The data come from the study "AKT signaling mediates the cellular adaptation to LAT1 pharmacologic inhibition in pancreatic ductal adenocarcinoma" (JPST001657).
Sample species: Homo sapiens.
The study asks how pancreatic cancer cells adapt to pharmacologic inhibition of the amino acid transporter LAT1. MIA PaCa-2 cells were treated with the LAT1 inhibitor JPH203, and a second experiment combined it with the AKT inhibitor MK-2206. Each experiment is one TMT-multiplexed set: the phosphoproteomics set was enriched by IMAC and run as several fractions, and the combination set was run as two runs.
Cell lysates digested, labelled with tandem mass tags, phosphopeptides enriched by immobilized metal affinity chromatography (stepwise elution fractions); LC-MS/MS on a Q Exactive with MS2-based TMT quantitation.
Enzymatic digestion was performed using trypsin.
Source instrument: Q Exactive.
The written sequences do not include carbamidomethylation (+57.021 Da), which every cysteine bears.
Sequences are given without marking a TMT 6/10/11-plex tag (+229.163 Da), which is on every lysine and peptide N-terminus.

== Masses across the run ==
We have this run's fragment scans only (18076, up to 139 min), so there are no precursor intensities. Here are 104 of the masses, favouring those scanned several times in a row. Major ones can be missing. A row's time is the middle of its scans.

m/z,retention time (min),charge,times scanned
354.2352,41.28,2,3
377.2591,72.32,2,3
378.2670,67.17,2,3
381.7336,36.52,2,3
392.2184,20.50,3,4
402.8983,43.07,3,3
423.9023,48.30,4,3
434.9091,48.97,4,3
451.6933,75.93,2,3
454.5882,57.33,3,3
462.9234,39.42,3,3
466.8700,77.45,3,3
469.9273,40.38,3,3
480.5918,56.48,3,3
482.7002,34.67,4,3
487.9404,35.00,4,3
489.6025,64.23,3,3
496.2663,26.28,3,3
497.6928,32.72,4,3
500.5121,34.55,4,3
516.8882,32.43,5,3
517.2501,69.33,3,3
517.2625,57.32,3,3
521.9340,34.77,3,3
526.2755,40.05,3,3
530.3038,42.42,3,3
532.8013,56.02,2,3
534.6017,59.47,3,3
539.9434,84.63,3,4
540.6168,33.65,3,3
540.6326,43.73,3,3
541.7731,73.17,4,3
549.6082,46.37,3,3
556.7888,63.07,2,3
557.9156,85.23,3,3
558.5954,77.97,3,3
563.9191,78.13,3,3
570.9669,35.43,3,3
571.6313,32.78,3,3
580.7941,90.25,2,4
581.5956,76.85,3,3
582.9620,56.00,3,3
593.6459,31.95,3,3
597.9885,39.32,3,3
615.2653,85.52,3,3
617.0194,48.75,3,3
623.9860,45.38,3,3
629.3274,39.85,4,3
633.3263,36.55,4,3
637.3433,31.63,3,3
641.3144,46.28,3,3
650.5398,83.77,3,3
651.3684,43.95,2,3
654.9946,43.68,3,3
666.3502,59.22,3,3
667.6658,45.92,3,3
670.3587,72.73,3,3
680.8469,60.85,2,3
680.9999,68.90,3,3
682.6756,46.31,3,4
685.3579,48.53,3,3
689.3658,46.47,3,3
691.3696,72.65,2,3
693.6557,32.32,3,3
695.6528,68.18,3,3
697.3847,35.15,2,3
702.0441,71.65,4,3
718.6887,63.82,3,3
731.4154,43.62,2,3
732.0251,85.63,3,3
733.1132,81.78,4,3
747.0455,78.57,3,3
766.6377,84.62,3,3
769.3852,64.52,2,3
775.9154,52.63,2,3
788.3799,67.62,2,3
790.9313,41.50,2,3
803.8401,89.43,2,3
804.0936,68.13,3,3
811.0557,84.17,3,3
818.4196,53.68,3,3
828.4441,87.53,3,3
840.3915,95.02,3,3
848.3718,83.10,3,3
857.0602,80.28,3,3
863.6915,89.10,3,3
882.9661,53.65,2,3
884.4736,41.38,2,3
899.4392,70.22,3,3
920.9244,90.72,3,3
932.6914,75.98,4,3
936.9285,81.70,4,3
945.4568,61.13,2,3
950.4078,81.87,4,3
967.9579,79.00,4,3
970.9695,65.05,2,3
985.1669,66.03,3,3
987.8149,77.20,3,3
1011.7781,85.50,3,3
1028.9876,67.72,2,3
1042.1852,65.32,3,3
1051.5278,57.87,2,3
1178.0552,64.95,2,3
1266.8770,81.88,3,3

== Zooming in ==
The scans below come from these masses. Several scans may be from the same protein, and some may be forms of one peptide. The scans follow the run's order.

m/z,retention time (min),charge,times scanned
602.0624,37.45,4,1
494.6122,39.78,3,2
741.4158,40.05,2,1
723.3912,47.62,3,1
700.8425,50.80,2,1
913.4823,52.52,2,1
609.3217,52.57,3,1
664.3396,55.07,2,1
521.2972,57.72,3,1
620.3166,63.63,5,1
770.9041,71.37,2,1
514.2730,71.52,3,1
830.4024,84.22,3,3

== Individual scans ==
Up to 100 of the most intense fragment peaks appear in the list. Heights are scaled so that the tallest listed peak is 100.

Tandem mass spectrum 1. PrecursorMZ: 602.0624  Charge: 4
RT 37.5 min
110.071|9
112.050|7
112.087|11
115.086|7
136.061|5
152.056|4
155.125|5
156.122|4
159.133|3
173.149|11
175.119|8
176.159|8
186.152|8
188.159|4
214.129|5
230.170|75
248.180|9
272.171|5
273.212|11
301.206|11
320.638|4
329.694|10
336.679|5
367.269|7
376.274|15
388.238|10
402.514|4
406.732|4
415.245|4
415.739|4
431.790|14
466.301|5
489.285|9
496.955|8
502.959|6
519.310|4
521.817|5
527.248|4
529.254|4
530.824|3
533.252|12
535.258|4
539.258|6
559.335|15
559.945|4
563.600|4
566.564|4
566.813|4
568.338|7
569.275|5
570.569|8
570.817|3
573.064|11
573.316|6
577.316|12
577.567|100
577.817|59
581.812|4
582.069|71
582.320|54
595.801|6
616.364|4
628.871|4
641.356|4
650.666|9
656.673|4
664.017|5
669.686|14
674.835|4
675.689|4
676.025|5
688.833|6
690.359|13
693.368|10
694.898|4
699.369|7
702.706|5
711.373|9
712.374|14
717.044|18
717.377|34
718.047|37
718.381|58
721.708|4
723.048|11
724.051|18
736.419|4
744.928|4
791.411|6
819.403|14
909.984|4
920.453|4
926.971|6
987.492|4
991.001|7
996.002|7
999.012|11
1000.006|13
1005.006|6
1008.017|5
Interpreted peaks: precursor-H3PO4++++ 577.57, cleaved tag 230.17, precursor-H3PO4++++ M+1 577.82, y(1) 376.27, y(6)-H3PO4++ 559.34, b(6) 819.40, y(3)++ 431.79, b(5) 690.36, a(1) 273.21, imm(R-NH3) 112.09, b(1) 301.21, b(2) 388.24, b(3) 489.29, y(2)++ 367.27, b(9)++ 595.80, b(11)++ 688.83, a(6) 791.41, y(4)-H3PO4++ 466.30, y(9)-H3PO4++ 744.93, b(7) 920.45, y(12)-H3PO4++ 909.98, y(5)-H3PO4++ 530.82
Peptide call: ASTNSETNRGES[Phospho]EKK, 99%
Protein: Myelin basic protein (MBP, P02686)

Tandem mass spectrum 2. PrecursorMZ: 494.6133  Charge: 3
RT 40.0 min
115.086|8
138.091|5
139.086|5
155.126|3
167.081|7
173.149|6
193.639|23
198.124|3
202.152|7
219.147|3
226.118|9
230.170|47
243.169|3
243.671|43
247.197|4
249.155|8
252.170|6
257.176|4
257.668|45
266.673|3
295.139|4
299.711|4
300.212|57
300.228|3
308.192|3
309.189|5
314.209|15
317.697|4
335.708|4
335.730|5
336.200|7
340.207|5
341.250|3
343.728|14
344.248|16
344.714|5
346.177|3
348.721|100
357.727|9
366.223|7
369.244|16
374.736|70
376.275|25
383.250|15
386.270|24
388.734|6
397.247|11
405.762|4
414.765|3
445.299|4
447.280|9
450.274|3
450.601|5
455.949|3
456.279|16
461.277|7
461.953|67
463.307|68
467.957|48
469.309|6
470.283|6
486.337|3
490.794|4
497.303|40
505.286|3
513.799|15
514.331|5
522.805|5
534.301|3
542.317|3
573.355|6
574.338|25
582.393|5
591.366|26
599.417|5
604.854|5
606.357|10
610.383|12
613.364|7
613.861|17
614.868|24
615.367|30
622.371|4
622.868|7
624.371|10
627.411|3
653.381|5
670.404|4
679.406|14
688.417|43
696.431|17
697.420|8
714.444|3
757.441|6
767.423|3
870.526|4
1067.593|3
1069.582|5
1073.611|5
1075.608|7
Interpreted peaks: b(4)-H3PO4++ 348.72, y(2) 463.31, precursor-H3PO4+++ 461.95, cleaved tag 230.17, b(2)++ 257.67, y(4) 688.42, b(2)-NH3 497.30, y(3) 591.37, y(3)-NH3 574.34, y(1) 376.28, b(1) 386.27, b(1)++ 193.64, b(4)-H3PO4 696.43, b(3)++ 314.21, b(3)-NH3 610.38, b(5)-H3PO4++ 397.25, internal PQ 226.12, b(2)-NH3++ 249.16, y(4)-NH3++ 336.20, b(6)-H3PO4++ 461.28, y(3)-H2O 573.36, y(5)-H3PO4 757.44, a(3) 599.42, b(2) 514.33, y(4)++ 344.71, y(4)-H2O++ 335.71, y(6)-H3PO4 870.53, y(2)-H2O 445.30, y(4)-H2O 670.40, internal PQ-CO 198.12, b(3) 627.41, a(2) 486.34
Peptide call: RQLS[Phospho]PQSK, 99%
Protein: Zinc finger CCCH domain-containing protein 18 (ZC3H18, Q86VM9)

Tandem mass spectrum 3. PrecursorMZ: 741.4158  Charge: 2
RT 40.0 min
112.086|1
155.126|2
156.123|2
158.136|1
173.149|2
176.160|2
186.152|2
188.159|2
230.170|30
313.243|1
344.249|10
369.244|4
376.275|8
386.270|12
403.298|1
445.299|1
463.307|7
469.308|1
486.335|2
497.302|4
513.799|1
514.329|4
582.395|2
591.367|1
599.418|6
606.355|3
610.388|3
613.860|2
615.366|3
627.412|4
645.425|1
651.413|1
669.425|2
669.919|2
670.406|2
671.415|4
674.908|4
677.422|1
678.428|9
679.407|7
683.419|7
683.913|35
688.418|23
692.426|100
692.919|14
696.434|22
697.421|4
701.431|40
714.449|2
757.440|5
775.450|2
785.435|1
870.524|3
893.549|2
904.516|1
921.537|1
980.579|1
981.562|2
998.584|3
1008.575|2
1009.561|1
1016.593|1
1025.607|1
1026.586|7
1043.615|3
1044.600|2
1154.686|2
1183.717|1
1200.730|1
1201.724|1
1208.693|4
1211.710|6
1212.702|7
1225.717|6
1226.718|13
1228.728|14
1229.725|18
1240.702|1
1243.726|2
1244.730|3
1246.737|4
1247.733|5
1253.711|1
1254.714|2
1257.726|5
Same neutral mass as scan 2, at another charge and at about the same time. Recurring here: scan 2's b(1), b(2), b(3), y(1), y(2), y(3) and y(4).
Interpreted peaks: precursor-H3PO4++ 692.43, cleaved tag 230.17, y(4) 688.42, b(4)-H3PO4 696.43, b(1) 386.27, y(1) 376.28, y(2) 463.31, a(3) 599.42, y(5)-H3PO4 757.44, b(2)-NH3 497.30, b(2) 514.33, b(3) 627.41, y(7)-H3PO4 998.58, y(6)-H3PO4 870.52, b(3)-NH3 610.39, b(7)-H3PO4 1008.58, a(2) 486.34, y(4)-H2O 670.41, y(2)-H2O 445.30, y(3) 591.37, imm(R-NH3) 112.09
Peptide call: RQLS[Phospho]PQSK, 99%
Protein: Zinc finger CCCH domain-containing protein 18 (ZC3H18, Q86VM9)

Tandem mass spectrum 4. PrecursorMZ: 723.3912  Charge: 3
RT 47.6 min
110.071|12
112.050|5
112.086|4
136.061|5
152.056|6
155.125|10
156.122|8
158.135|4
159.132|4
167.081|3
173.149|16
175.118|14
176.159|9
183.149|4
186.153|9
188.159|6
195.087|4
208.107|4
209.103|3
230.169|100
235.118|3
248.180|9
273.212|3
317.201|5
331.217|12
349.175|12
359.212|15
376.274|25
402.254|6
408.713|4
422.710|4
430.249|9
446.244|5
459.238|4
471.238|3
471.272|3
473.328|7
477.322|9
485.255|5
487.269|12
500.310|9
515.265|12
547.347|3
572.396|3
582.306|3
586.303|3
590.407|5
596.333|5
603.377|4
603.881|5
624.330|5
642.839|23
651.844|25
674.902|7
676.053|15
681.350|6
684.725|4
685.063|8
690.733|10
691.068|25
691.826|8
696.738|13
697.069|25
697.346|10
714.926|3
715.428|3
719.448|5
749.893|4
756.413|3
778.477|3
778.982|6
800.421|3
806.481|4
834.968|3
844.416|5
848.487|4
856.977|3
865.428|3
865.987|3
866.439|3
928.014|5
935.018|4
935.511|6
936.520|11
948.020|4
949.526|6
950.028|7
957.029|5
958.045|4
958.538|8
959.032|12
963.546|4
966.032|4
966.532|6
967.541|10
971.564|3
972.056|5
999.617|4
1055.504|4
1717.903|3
Interpreted peaks: cleaved tag 230.17, y(1) 376.27, precursor-H3PO4+++ M+1 691.07, b(1) 359.21, a(1) 331.22, imm(H) 110.07, b(3) 487.27, precursor-H3PO4+++ 690.73, internal GTT[Phospho]K 697.35, y(2) 477.32, b(2) 430.25, a(2) 402.25, b(5) 681.35, b(4) 624.33, a(4) 596.33, y(3) 590.41, y(4) 719.45, y(5) 848.49, y(6)++ 603.38, b(7)-H3PO4 M+1 866.44, b(7)-H3PO4 865.43, y(3)-H2O 572.40
Peptide call: EAGHGTT[Phospho]KEEITK, 55%; else EAGHGT[Phospho]TKEEITK, 45%
Too few site-determining ions to place the modification firmly.
Protein: Plasma membrane calcium-transporting ATPase 4 (ATP2B4, P23634)

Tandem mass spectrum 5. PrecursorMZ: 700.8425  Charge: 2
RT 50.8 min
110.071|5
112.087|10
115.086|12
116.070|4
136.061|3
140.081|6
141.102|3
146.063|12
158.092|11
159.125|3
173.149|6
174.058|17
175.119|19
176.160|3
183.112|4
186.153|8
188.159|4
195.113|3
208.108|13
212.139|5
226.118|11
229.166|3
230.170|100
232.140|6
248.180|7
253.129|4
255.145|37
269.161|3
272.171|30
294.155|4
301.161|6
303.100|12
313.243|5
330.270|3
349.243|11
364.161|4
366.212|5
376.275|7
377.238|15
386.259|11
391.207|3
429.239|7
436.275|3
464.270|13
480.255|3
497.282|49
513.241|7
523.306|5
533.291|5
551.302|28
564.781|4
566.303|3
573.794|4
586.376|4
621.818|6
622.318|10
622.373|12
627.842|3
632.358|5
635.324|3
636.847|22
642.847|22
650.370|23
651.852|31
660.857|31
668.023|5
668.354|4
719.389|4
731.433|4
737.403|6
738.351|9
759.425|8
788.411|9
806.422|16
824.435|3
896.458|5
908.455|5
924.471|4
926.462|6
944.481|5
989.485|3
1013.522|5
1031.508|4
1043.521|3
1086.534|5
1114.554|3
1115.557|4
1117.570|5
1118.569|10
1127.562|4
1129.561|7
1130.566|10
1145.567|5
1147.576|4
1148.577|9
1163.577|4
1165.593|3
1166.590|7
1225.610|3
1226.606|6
Interpreted peaks: cleaved tag 230.17, y(4) 497.28, y(2)-NH3 255.15, precursor-H3PO4++ 651.85, y(2) 272.17, b(3) 551.30, b(4) 650.37, y(1) 175.12, b(6)-H3PO4 806.42, b(1) 377.24, b(2) 464.27, a(4) 622.37, a(1) 349.24, y(1)-NH3 158.09, imm(R-NH3) 112.09, b(5) 737.40, y(9)-H3PO4 926.46, b(3)-H2O 533.29, b(4)-H2O 632.36, a(3) 523.31, b(5)-H2O 719.39, y(4)-NH3 480.26, y(5)-H3PO4 566.30, a(2) 436.28
Peptide call: FSSVSS[Phospho]PQPR, 99%
Protein: NHS-like protein 3 (NHSL3, Q9P206)

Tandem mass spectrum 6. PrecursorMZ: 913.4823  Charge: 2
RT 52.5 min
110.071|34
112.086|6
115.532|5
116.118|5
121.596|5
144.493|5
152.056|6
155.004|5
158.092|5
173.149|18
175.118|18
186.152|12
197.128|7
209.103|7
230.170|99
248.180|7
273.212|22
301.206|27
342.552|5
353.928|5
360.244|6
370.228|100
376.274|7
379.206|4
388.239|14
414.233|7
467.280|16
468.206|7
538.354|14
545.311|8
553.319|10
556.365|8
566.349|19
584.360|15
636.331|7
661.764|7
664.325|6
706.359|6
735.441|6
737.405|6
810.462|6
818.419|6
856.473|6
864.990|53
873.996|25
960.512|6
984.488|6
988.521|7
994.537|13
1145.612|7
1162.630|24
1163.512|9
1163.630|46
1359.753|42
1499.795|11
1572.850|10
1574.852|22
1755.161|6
Interpreted peaks: b(2)-H3PO4 370.23, cleaved tag 230.17, imm(H) 110.07, b(1) 301.21, y(12) 1162.63, a(1) 273.21, b(4)-H3PO4 566.35, y(1) 175.12, b(3)-H3PO4 467.28, y(10) 994.54, y(5) 553.32, b(2) 468.21, y(12)-NH3 1145.61, a(4) 636.33, b(4) 664.33, imm(R-NH3) 112.09, y(8) 810.46, y(1)-NH3 158.09, internal GLHA 379.21
Peptide call: AS[Phospho]PVPAPSSGLHAAVR, 99%
Protein: NHS-like protein 3 (NHSL3, Q9P206)

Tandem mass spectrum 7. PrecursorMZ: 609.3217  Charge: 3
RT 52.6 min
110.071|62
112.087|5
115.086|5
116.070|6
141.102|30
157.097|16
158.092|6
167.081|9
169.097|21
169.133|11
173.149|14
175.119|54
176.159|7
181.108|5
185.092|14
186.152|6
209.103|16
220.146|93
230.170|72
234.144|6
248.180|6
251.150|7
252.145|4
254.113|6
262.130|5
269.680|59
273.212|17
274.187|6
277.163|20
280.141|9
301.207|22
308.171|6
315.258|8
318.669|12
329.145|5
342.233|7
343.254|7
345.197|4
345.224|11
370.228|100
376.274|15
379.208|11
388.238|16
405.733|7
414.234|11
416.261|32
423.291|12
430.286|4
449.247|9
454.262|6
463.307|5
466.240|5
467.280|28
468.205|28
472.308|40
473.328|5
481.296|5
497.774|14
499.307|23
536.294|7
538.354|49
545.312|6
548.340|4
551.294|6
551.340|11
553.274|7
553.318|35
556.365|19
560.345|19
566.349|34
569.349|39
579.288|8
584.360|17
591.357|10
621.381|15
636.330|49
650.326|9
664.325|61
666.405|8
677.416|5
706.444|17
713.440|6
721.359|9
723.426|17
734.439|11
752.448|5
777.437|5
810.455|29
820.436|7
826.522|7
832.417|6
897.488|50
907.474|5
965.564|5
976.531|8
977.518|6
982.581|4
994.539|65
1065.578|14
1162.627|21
The same neutral mass as scan 6, at another charge and at about the same time. Recurring here: that scan's b(1), b(2), b(4), y(1), y(5), y(8), y(10) and y(12).
Interpreted peaks: b(2)-H3PO4 370.23, cleaved tag 230.17, y(10) 994.54, imm(H) 110.07, b(4) 664.33, y(1) 175.12, y(9) 897.49, a(4) 636.33, y(5) 553.32, b(4)-H3PO4 566.35, y(4) 416.26, internal PA-CO 141.10, y(8) 810.46, b(2) 468.21, b(3)-H3PO4 467.28, b(1) 301.21, y(12) 1162.63, internal PA 169.10, y(5)++ 277.16, y(7) 723.43, a(1) 273.21, internal HA 209.10, internal PS-CO 157.10, internal PS 185.09, y(10)++ 497.77, y(11) 1065.58, internal GLHA 379.21, b(6)-H3PO4 734.44, y(3) 345.22, internal HAA 280.14, internal PS-H2O 167.08, y(9)++ 449.25, y(6) 666.41, y(10)-H2O 976.53, internal PSSGLH 579.29, y(5)-NH3 536.29, internal LH 251.15, y(8)++ 405.73, y(10)-NH3 977.52, y(1)-NH3 158.09, b(6) 832.42, internal GLH 308.17, y(2) 274.19, imm(R-NH3) 112.09, b(15)-H3PO4++ 777.44, internal PSSG 329.15, internal HA-CO 181.11
Peptide call: AS[Phospho]PVPAPSSGLHAAVR, 99%
Protein: NHS-like protein 3 (NHSL3, Q9P206)

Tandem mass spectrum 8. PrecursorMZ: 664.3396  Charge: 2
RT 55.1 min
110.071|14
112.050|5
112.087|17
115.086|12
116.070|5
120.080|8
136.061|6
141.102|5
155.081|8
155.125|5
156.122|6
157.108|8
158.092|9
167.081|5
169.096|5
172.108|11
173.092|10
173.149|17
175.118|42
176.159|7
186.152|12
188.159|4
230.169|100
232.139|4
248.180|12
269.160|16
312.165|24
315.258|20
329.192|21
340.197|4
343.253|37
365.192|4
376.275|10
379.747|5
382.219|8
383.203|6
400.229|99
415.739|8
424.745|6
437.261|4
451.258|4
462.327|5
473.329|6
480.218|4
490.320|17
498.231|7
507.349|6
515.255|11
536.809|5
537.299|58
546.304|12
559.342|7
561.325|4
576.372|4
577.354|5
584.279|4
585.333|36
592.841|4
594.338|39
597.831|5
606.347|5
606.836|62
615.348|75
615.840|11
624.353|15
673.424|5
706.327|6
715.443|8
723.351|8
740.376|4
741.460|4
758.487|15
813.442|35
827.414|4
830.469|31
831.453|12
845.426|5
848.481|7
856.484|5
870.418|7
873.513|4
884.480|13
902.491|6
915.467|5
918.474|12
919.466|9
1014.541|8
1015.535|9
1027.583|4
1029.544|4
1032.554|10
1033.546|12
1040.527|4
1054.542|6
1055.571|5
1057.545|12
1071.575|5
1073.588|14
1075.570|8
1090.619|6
Interpreted peaks: cleaved tag 230.17, y(4) 400.23, precursor-H3PO4++ 615.35, y(1) 175.12, b(1) 343.25, b(5)-H3PO4 830.47, y(3)-NH3 312.17, y(3) 329.19, a(1) 315.26, b(2) 490.32, imm(R-NH3) 112.09, y(5) 515.26, y(1)-NH3 158.09, y(4)-H2O 382.22, imm(F) 120.08, b(4)-H3PO4 715.44, b(5)-H3PO4++ 415.74, y(1)-H2O 157.11, y(5)-NH3 498.23, b(3)-H3PO4 559.34, y(4)-NH3 383.20, a(2) 462.33, b(8)-H3PO4 1055.57, y(2) 232.14, b(6)-H3PO4++ 451.26, y(7)-H3PO4 740.38
Peptide call: LFS[Phospho]RDAPGR, 99%
Protein: Myelin basic protein (MBP, P02686)

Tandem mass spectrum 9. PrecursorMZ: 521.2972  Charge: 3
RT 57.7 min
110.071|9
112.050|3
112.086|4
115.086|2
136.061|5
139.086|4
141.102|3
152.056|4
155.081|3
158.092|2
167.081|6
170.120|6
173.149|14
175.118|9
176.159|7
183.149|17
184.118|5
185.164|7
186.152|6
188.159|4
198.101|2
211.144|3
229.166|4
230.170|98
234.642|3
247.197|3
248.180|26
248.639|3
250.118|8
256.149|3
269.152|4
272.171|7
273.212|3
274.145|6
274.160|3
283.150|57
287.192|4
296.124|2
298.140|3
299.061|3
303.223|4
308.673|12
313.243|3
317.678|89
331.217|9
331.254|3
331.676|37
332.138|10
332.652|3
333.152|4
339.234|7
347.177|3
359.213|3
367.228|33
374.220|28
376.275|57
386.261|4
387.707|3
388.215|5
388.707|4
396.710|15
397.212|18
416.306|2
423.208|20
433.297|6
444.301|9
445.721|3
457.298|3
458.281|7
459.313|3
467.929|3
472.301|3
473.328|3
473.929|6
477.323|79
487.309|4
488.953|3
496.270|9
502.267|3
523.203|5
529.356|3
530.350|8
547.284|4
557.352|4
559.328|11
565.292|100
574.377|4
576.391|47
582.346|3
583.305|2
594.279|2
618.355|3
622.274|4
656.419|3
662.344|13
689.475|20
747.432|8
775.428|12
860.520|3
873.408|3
Interpreted peaks: b(3)-H3PO4 565.29, cleaved tag 230.17, y(2) 477.32, y(1) 376.28, b(3)-H3PO4++ 283.15, y(3) 576.39, b(4)-H3PO4++ 331.68, b(1) 367.23, y(4) 689.48, internal PL-CO 183.15, b(4)-H3PO4 662.34, b(5)-H3PO4 775.43, b(3)++ 332.14, b(2) 496.27, imm(H) 110.07, a(1) 339.23, b(5)-H3PO4++ 388.22, b(1)++ 184.12, b(5) 873.41, internal PL 211.14, b(2)++ 248.64, y(2)-H2O 459.31
Peptide call: HES[Phospho]PLLVTK, 99%
Protein: Run domain Beclin-1-interacting and cysteine-rich domain-containing protein (RUBCN, Q92622)

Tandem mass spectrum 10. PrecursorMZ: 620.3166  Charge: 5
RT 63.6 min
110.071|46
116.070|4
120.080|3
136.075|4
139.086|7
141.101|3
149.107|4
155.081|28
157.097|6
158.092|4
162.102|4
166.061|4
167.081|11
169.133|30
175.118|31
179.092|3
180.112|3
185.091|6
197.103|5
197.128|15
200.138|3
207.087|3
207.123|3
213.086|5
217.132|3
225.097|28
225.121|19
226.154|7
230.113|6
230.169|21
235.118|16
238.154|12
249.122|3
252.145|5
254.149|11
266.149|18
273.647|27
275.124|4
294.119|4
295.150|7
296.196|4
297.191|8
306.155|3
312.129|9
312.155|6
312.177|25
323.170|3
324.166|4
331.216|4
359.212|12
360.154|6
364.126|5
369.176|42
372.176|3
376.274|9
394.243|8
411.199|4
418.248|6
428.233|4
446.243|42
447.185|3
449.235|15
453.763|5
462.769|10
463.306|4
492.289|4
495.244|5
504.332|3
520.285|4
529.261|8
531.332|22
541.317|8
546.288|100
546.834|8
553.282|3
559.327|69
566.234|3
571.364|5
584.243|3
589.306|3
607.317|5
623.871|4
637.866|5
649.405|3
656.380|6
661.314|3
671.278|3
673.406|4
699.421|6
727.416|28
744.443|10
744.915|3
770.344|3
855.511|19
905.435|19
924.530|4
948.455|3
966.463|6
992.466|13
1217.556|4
Interpreted peaks: none made
Peptide call: no peptide assigned

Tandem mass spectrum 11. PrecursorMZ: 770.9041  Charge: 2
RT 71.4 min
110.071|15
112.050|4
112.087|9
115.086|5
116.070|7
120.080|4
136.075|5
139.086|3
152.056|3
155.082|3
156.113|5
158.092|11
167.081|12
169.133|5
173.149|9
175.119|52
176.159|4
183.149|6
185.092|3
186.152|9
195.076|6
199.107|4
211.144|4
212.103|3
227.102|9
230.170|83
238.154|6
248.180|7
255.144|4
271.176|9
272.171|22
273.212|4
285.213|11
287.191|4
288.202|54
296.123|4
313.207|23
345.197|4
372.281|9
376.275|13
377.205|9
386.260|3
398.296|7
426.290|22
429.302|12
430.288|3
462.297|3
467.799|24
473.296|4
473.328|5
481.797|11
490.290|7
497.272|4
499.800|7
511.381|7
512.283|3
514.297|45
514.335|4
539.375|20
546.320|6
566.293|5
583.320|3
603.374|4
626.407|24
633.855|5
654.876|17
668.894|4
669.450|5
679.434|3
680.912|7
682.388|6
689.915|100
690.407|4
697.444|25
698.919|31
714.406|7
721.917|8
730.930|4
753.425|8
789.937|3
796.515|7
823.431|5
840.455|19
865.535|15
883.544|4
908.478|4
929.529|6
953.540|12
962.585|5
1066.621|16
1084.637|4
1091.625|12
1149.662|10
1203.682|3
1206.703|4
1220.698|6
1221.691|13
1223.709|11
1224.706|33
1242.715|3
Interpreted peaks: cleaved tag 230.17, y(2) 288.20, y(1) 175.12, y(4) 514.30, b(5)-CH4SO 697.44, b(4)-CH4SO 626.41, b(2)-CH4SO 426.29, b(3)-CH4SO 539.38, y(8)-H3PO4 840.46, y(10)-H3PO4 1066.62, y(9)-H3PO4 953.54, y(1)-NH3 158.09, imm(R-NH3) 112.09, y(2)-NH3 271.18, b(1) 377.21, y(7)-H3PO4 753.43, precursor-H3PO4++ 721.92, b(6)-CH4SO 796.52, b(2) 490.29, y(6)-H3PO4 682.39, b(7)-H3PO4 929.53, b(3) 603.37, b(4) 690.41, y(4)-NH3 497.27, y(5)-H3PO4 583.32, a(2) 462.30
Peptide call: M[Oxidation]LISAVS[Phospho]PEIR, 99%
Protein: Transcription factor E2F8 (E2F8, A0AVK6)

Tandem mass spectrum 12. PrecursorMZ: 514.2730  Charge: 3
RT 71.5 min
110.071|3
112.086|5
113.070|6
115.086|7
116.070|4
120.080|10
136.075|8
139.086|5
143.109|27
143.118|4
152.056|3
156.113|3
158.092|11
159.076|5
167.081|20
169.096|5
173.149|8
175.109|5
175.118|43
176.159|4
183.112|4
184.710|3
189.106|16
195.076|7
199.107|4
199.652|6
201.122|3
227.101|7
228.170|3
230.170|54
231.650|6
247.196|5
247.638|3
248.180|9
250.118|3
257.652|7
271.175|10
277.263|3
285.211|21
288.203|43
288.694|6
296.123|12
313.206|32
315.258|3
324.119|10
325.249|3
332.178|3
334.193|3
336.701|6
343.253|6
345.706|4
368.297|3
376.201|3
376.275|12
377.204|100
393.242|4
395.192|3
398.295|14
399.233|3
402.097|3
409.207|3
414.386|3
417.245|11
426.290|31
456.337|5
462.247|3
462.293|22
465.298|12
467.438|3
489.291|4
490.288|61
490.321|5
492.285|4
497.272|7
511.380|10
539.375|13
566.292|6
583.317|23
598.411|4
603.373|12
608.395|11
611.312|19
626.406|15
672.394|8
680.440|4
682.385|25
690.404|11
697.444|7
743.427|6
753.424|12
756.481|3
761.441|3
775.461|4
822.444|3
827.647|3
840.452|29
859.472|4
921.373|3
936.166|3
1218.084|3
Same neutral mass as scan 11, at another charge and at about the same time. The peaks in common include that scan's b(1), b(2), b(3), b(4), y(1) and y(2).
Interpreted peaks: b(1) 377.20, b(2) 490.29, cleaved tag 230.17, y(1) 175.12, y(2) 288.20, b(2)-CH4SO 426.29, y(8)-H3PO4 840.45, y(6)-H3PO4 682.39, y(5)-H3PO4 583.32, a(2) 462.29, b(4)-CH4SO 626.41, b(3)-CH4SO 539.38, b(3) 603.37, y(7)-H3PO4 753.42, b(4) 690.40, y(1)-NH3 158.09, y(3) 417.25, y(2)-NH3 271.18, b(4)-H2O 672.39, b(5)-CH4SO 697.44, internal PE 227.10, y(4)-NH3 497.27, y(4)++ 257.65, b(5)-H2O 743.43, internal SA 159.08, imm(R-NH3) 112.09, internal IS-H2O 183.11, internal PE-CO 199.11, b(5) 761.44, internal IS 201.12, y(3)-H2O 399.23
Peptide call: M[Oxidation]LISAVS[Phospho]PEIR, 99%
Protein: Transcription factor E2F8 (E2F8, A0AVK6)

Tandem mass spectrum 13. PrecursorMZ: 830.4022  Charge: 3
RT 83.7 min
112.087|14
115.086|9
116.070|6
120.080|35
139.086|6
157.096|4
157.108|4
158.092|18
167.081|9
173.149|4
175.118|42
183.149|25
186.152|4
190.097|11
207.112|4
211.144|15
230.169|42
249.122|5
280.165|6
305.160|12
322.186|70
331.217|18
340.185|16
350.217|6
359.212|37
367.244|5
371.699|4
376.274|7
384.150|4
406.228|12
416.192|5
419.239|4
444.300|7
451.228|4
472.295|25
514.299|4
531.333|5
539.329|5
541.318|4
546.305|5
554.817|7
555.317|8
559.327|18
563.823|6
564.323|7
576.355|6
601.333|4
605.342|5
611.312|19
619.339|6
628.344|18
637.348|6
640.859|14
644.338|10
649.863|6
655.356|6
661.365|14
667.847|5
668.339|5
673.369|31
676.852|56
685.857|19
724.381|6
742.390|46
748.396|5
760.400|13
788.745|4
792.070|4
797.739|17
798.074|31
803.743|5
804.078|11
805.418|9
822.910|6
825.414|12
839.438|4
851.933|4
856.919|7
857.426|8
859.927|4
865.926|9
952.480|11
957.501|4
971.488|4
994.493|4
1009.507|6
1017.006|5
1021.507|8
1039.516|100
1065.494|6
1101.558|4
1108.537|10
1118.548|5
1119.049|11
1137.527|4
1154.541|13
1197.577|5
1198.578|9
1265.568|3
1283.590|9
Interpreted peaks: none made
Peptide call: unidentified

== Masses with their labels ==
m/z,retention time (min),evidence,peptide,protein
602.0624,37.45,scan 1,ASTNSETNRGES[Phospho]EKK,MBP
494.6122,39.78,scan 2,RQLS[Phospho]PQSK,ZC3H18
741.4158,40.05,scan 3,RQLS[Phospho]PQSK,ZC3H18
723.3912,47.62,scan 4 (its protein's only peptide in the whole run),EAGHGTT[Phospho]KEEITK (site uncertain),ATP2B4 (rests on one peptide)
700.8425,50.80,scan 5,FSSVSS[Phospho]PQPR,NHSL3
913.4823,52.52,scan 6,AS[Phospho]PVPAPSSGLHAAVR,NHSL3
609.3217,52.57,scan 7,AS[Phospho]PVPAPSSGLHAAVR,NHSL3
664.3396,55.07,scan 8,LFS[Phospho]RDAPGR,MBP
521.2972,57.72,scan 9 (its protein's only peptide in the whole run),HES[Phospho]PLLVTK,RUBCN (rests on one peptide)
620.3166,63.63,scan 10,unlabelled,-
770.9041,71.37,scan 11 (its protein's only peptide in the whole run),M[Oxidation]LISAVS[Phospho]PEIR,E2F8 (rests on one peptide)
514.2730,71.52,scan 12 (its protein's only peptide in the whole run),M[Oxidation]LISAVS[Phospho]PEIR,E2F8 (rests on one peptide)
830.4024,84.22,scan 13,unlabelled,-

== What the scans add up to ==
- Scans 1 and 8: 2 peptides of Myelin basic protein (MBP, P02686). These scans cover residues 15-29 and 94-102 of its 304 residues.
- Scans 5, 6 and 7: 2 peptides of NHS-like protein 3 (NHSL3, Q9P206). These scans cover residues 337-346 and 861-876 of its 1035 residues.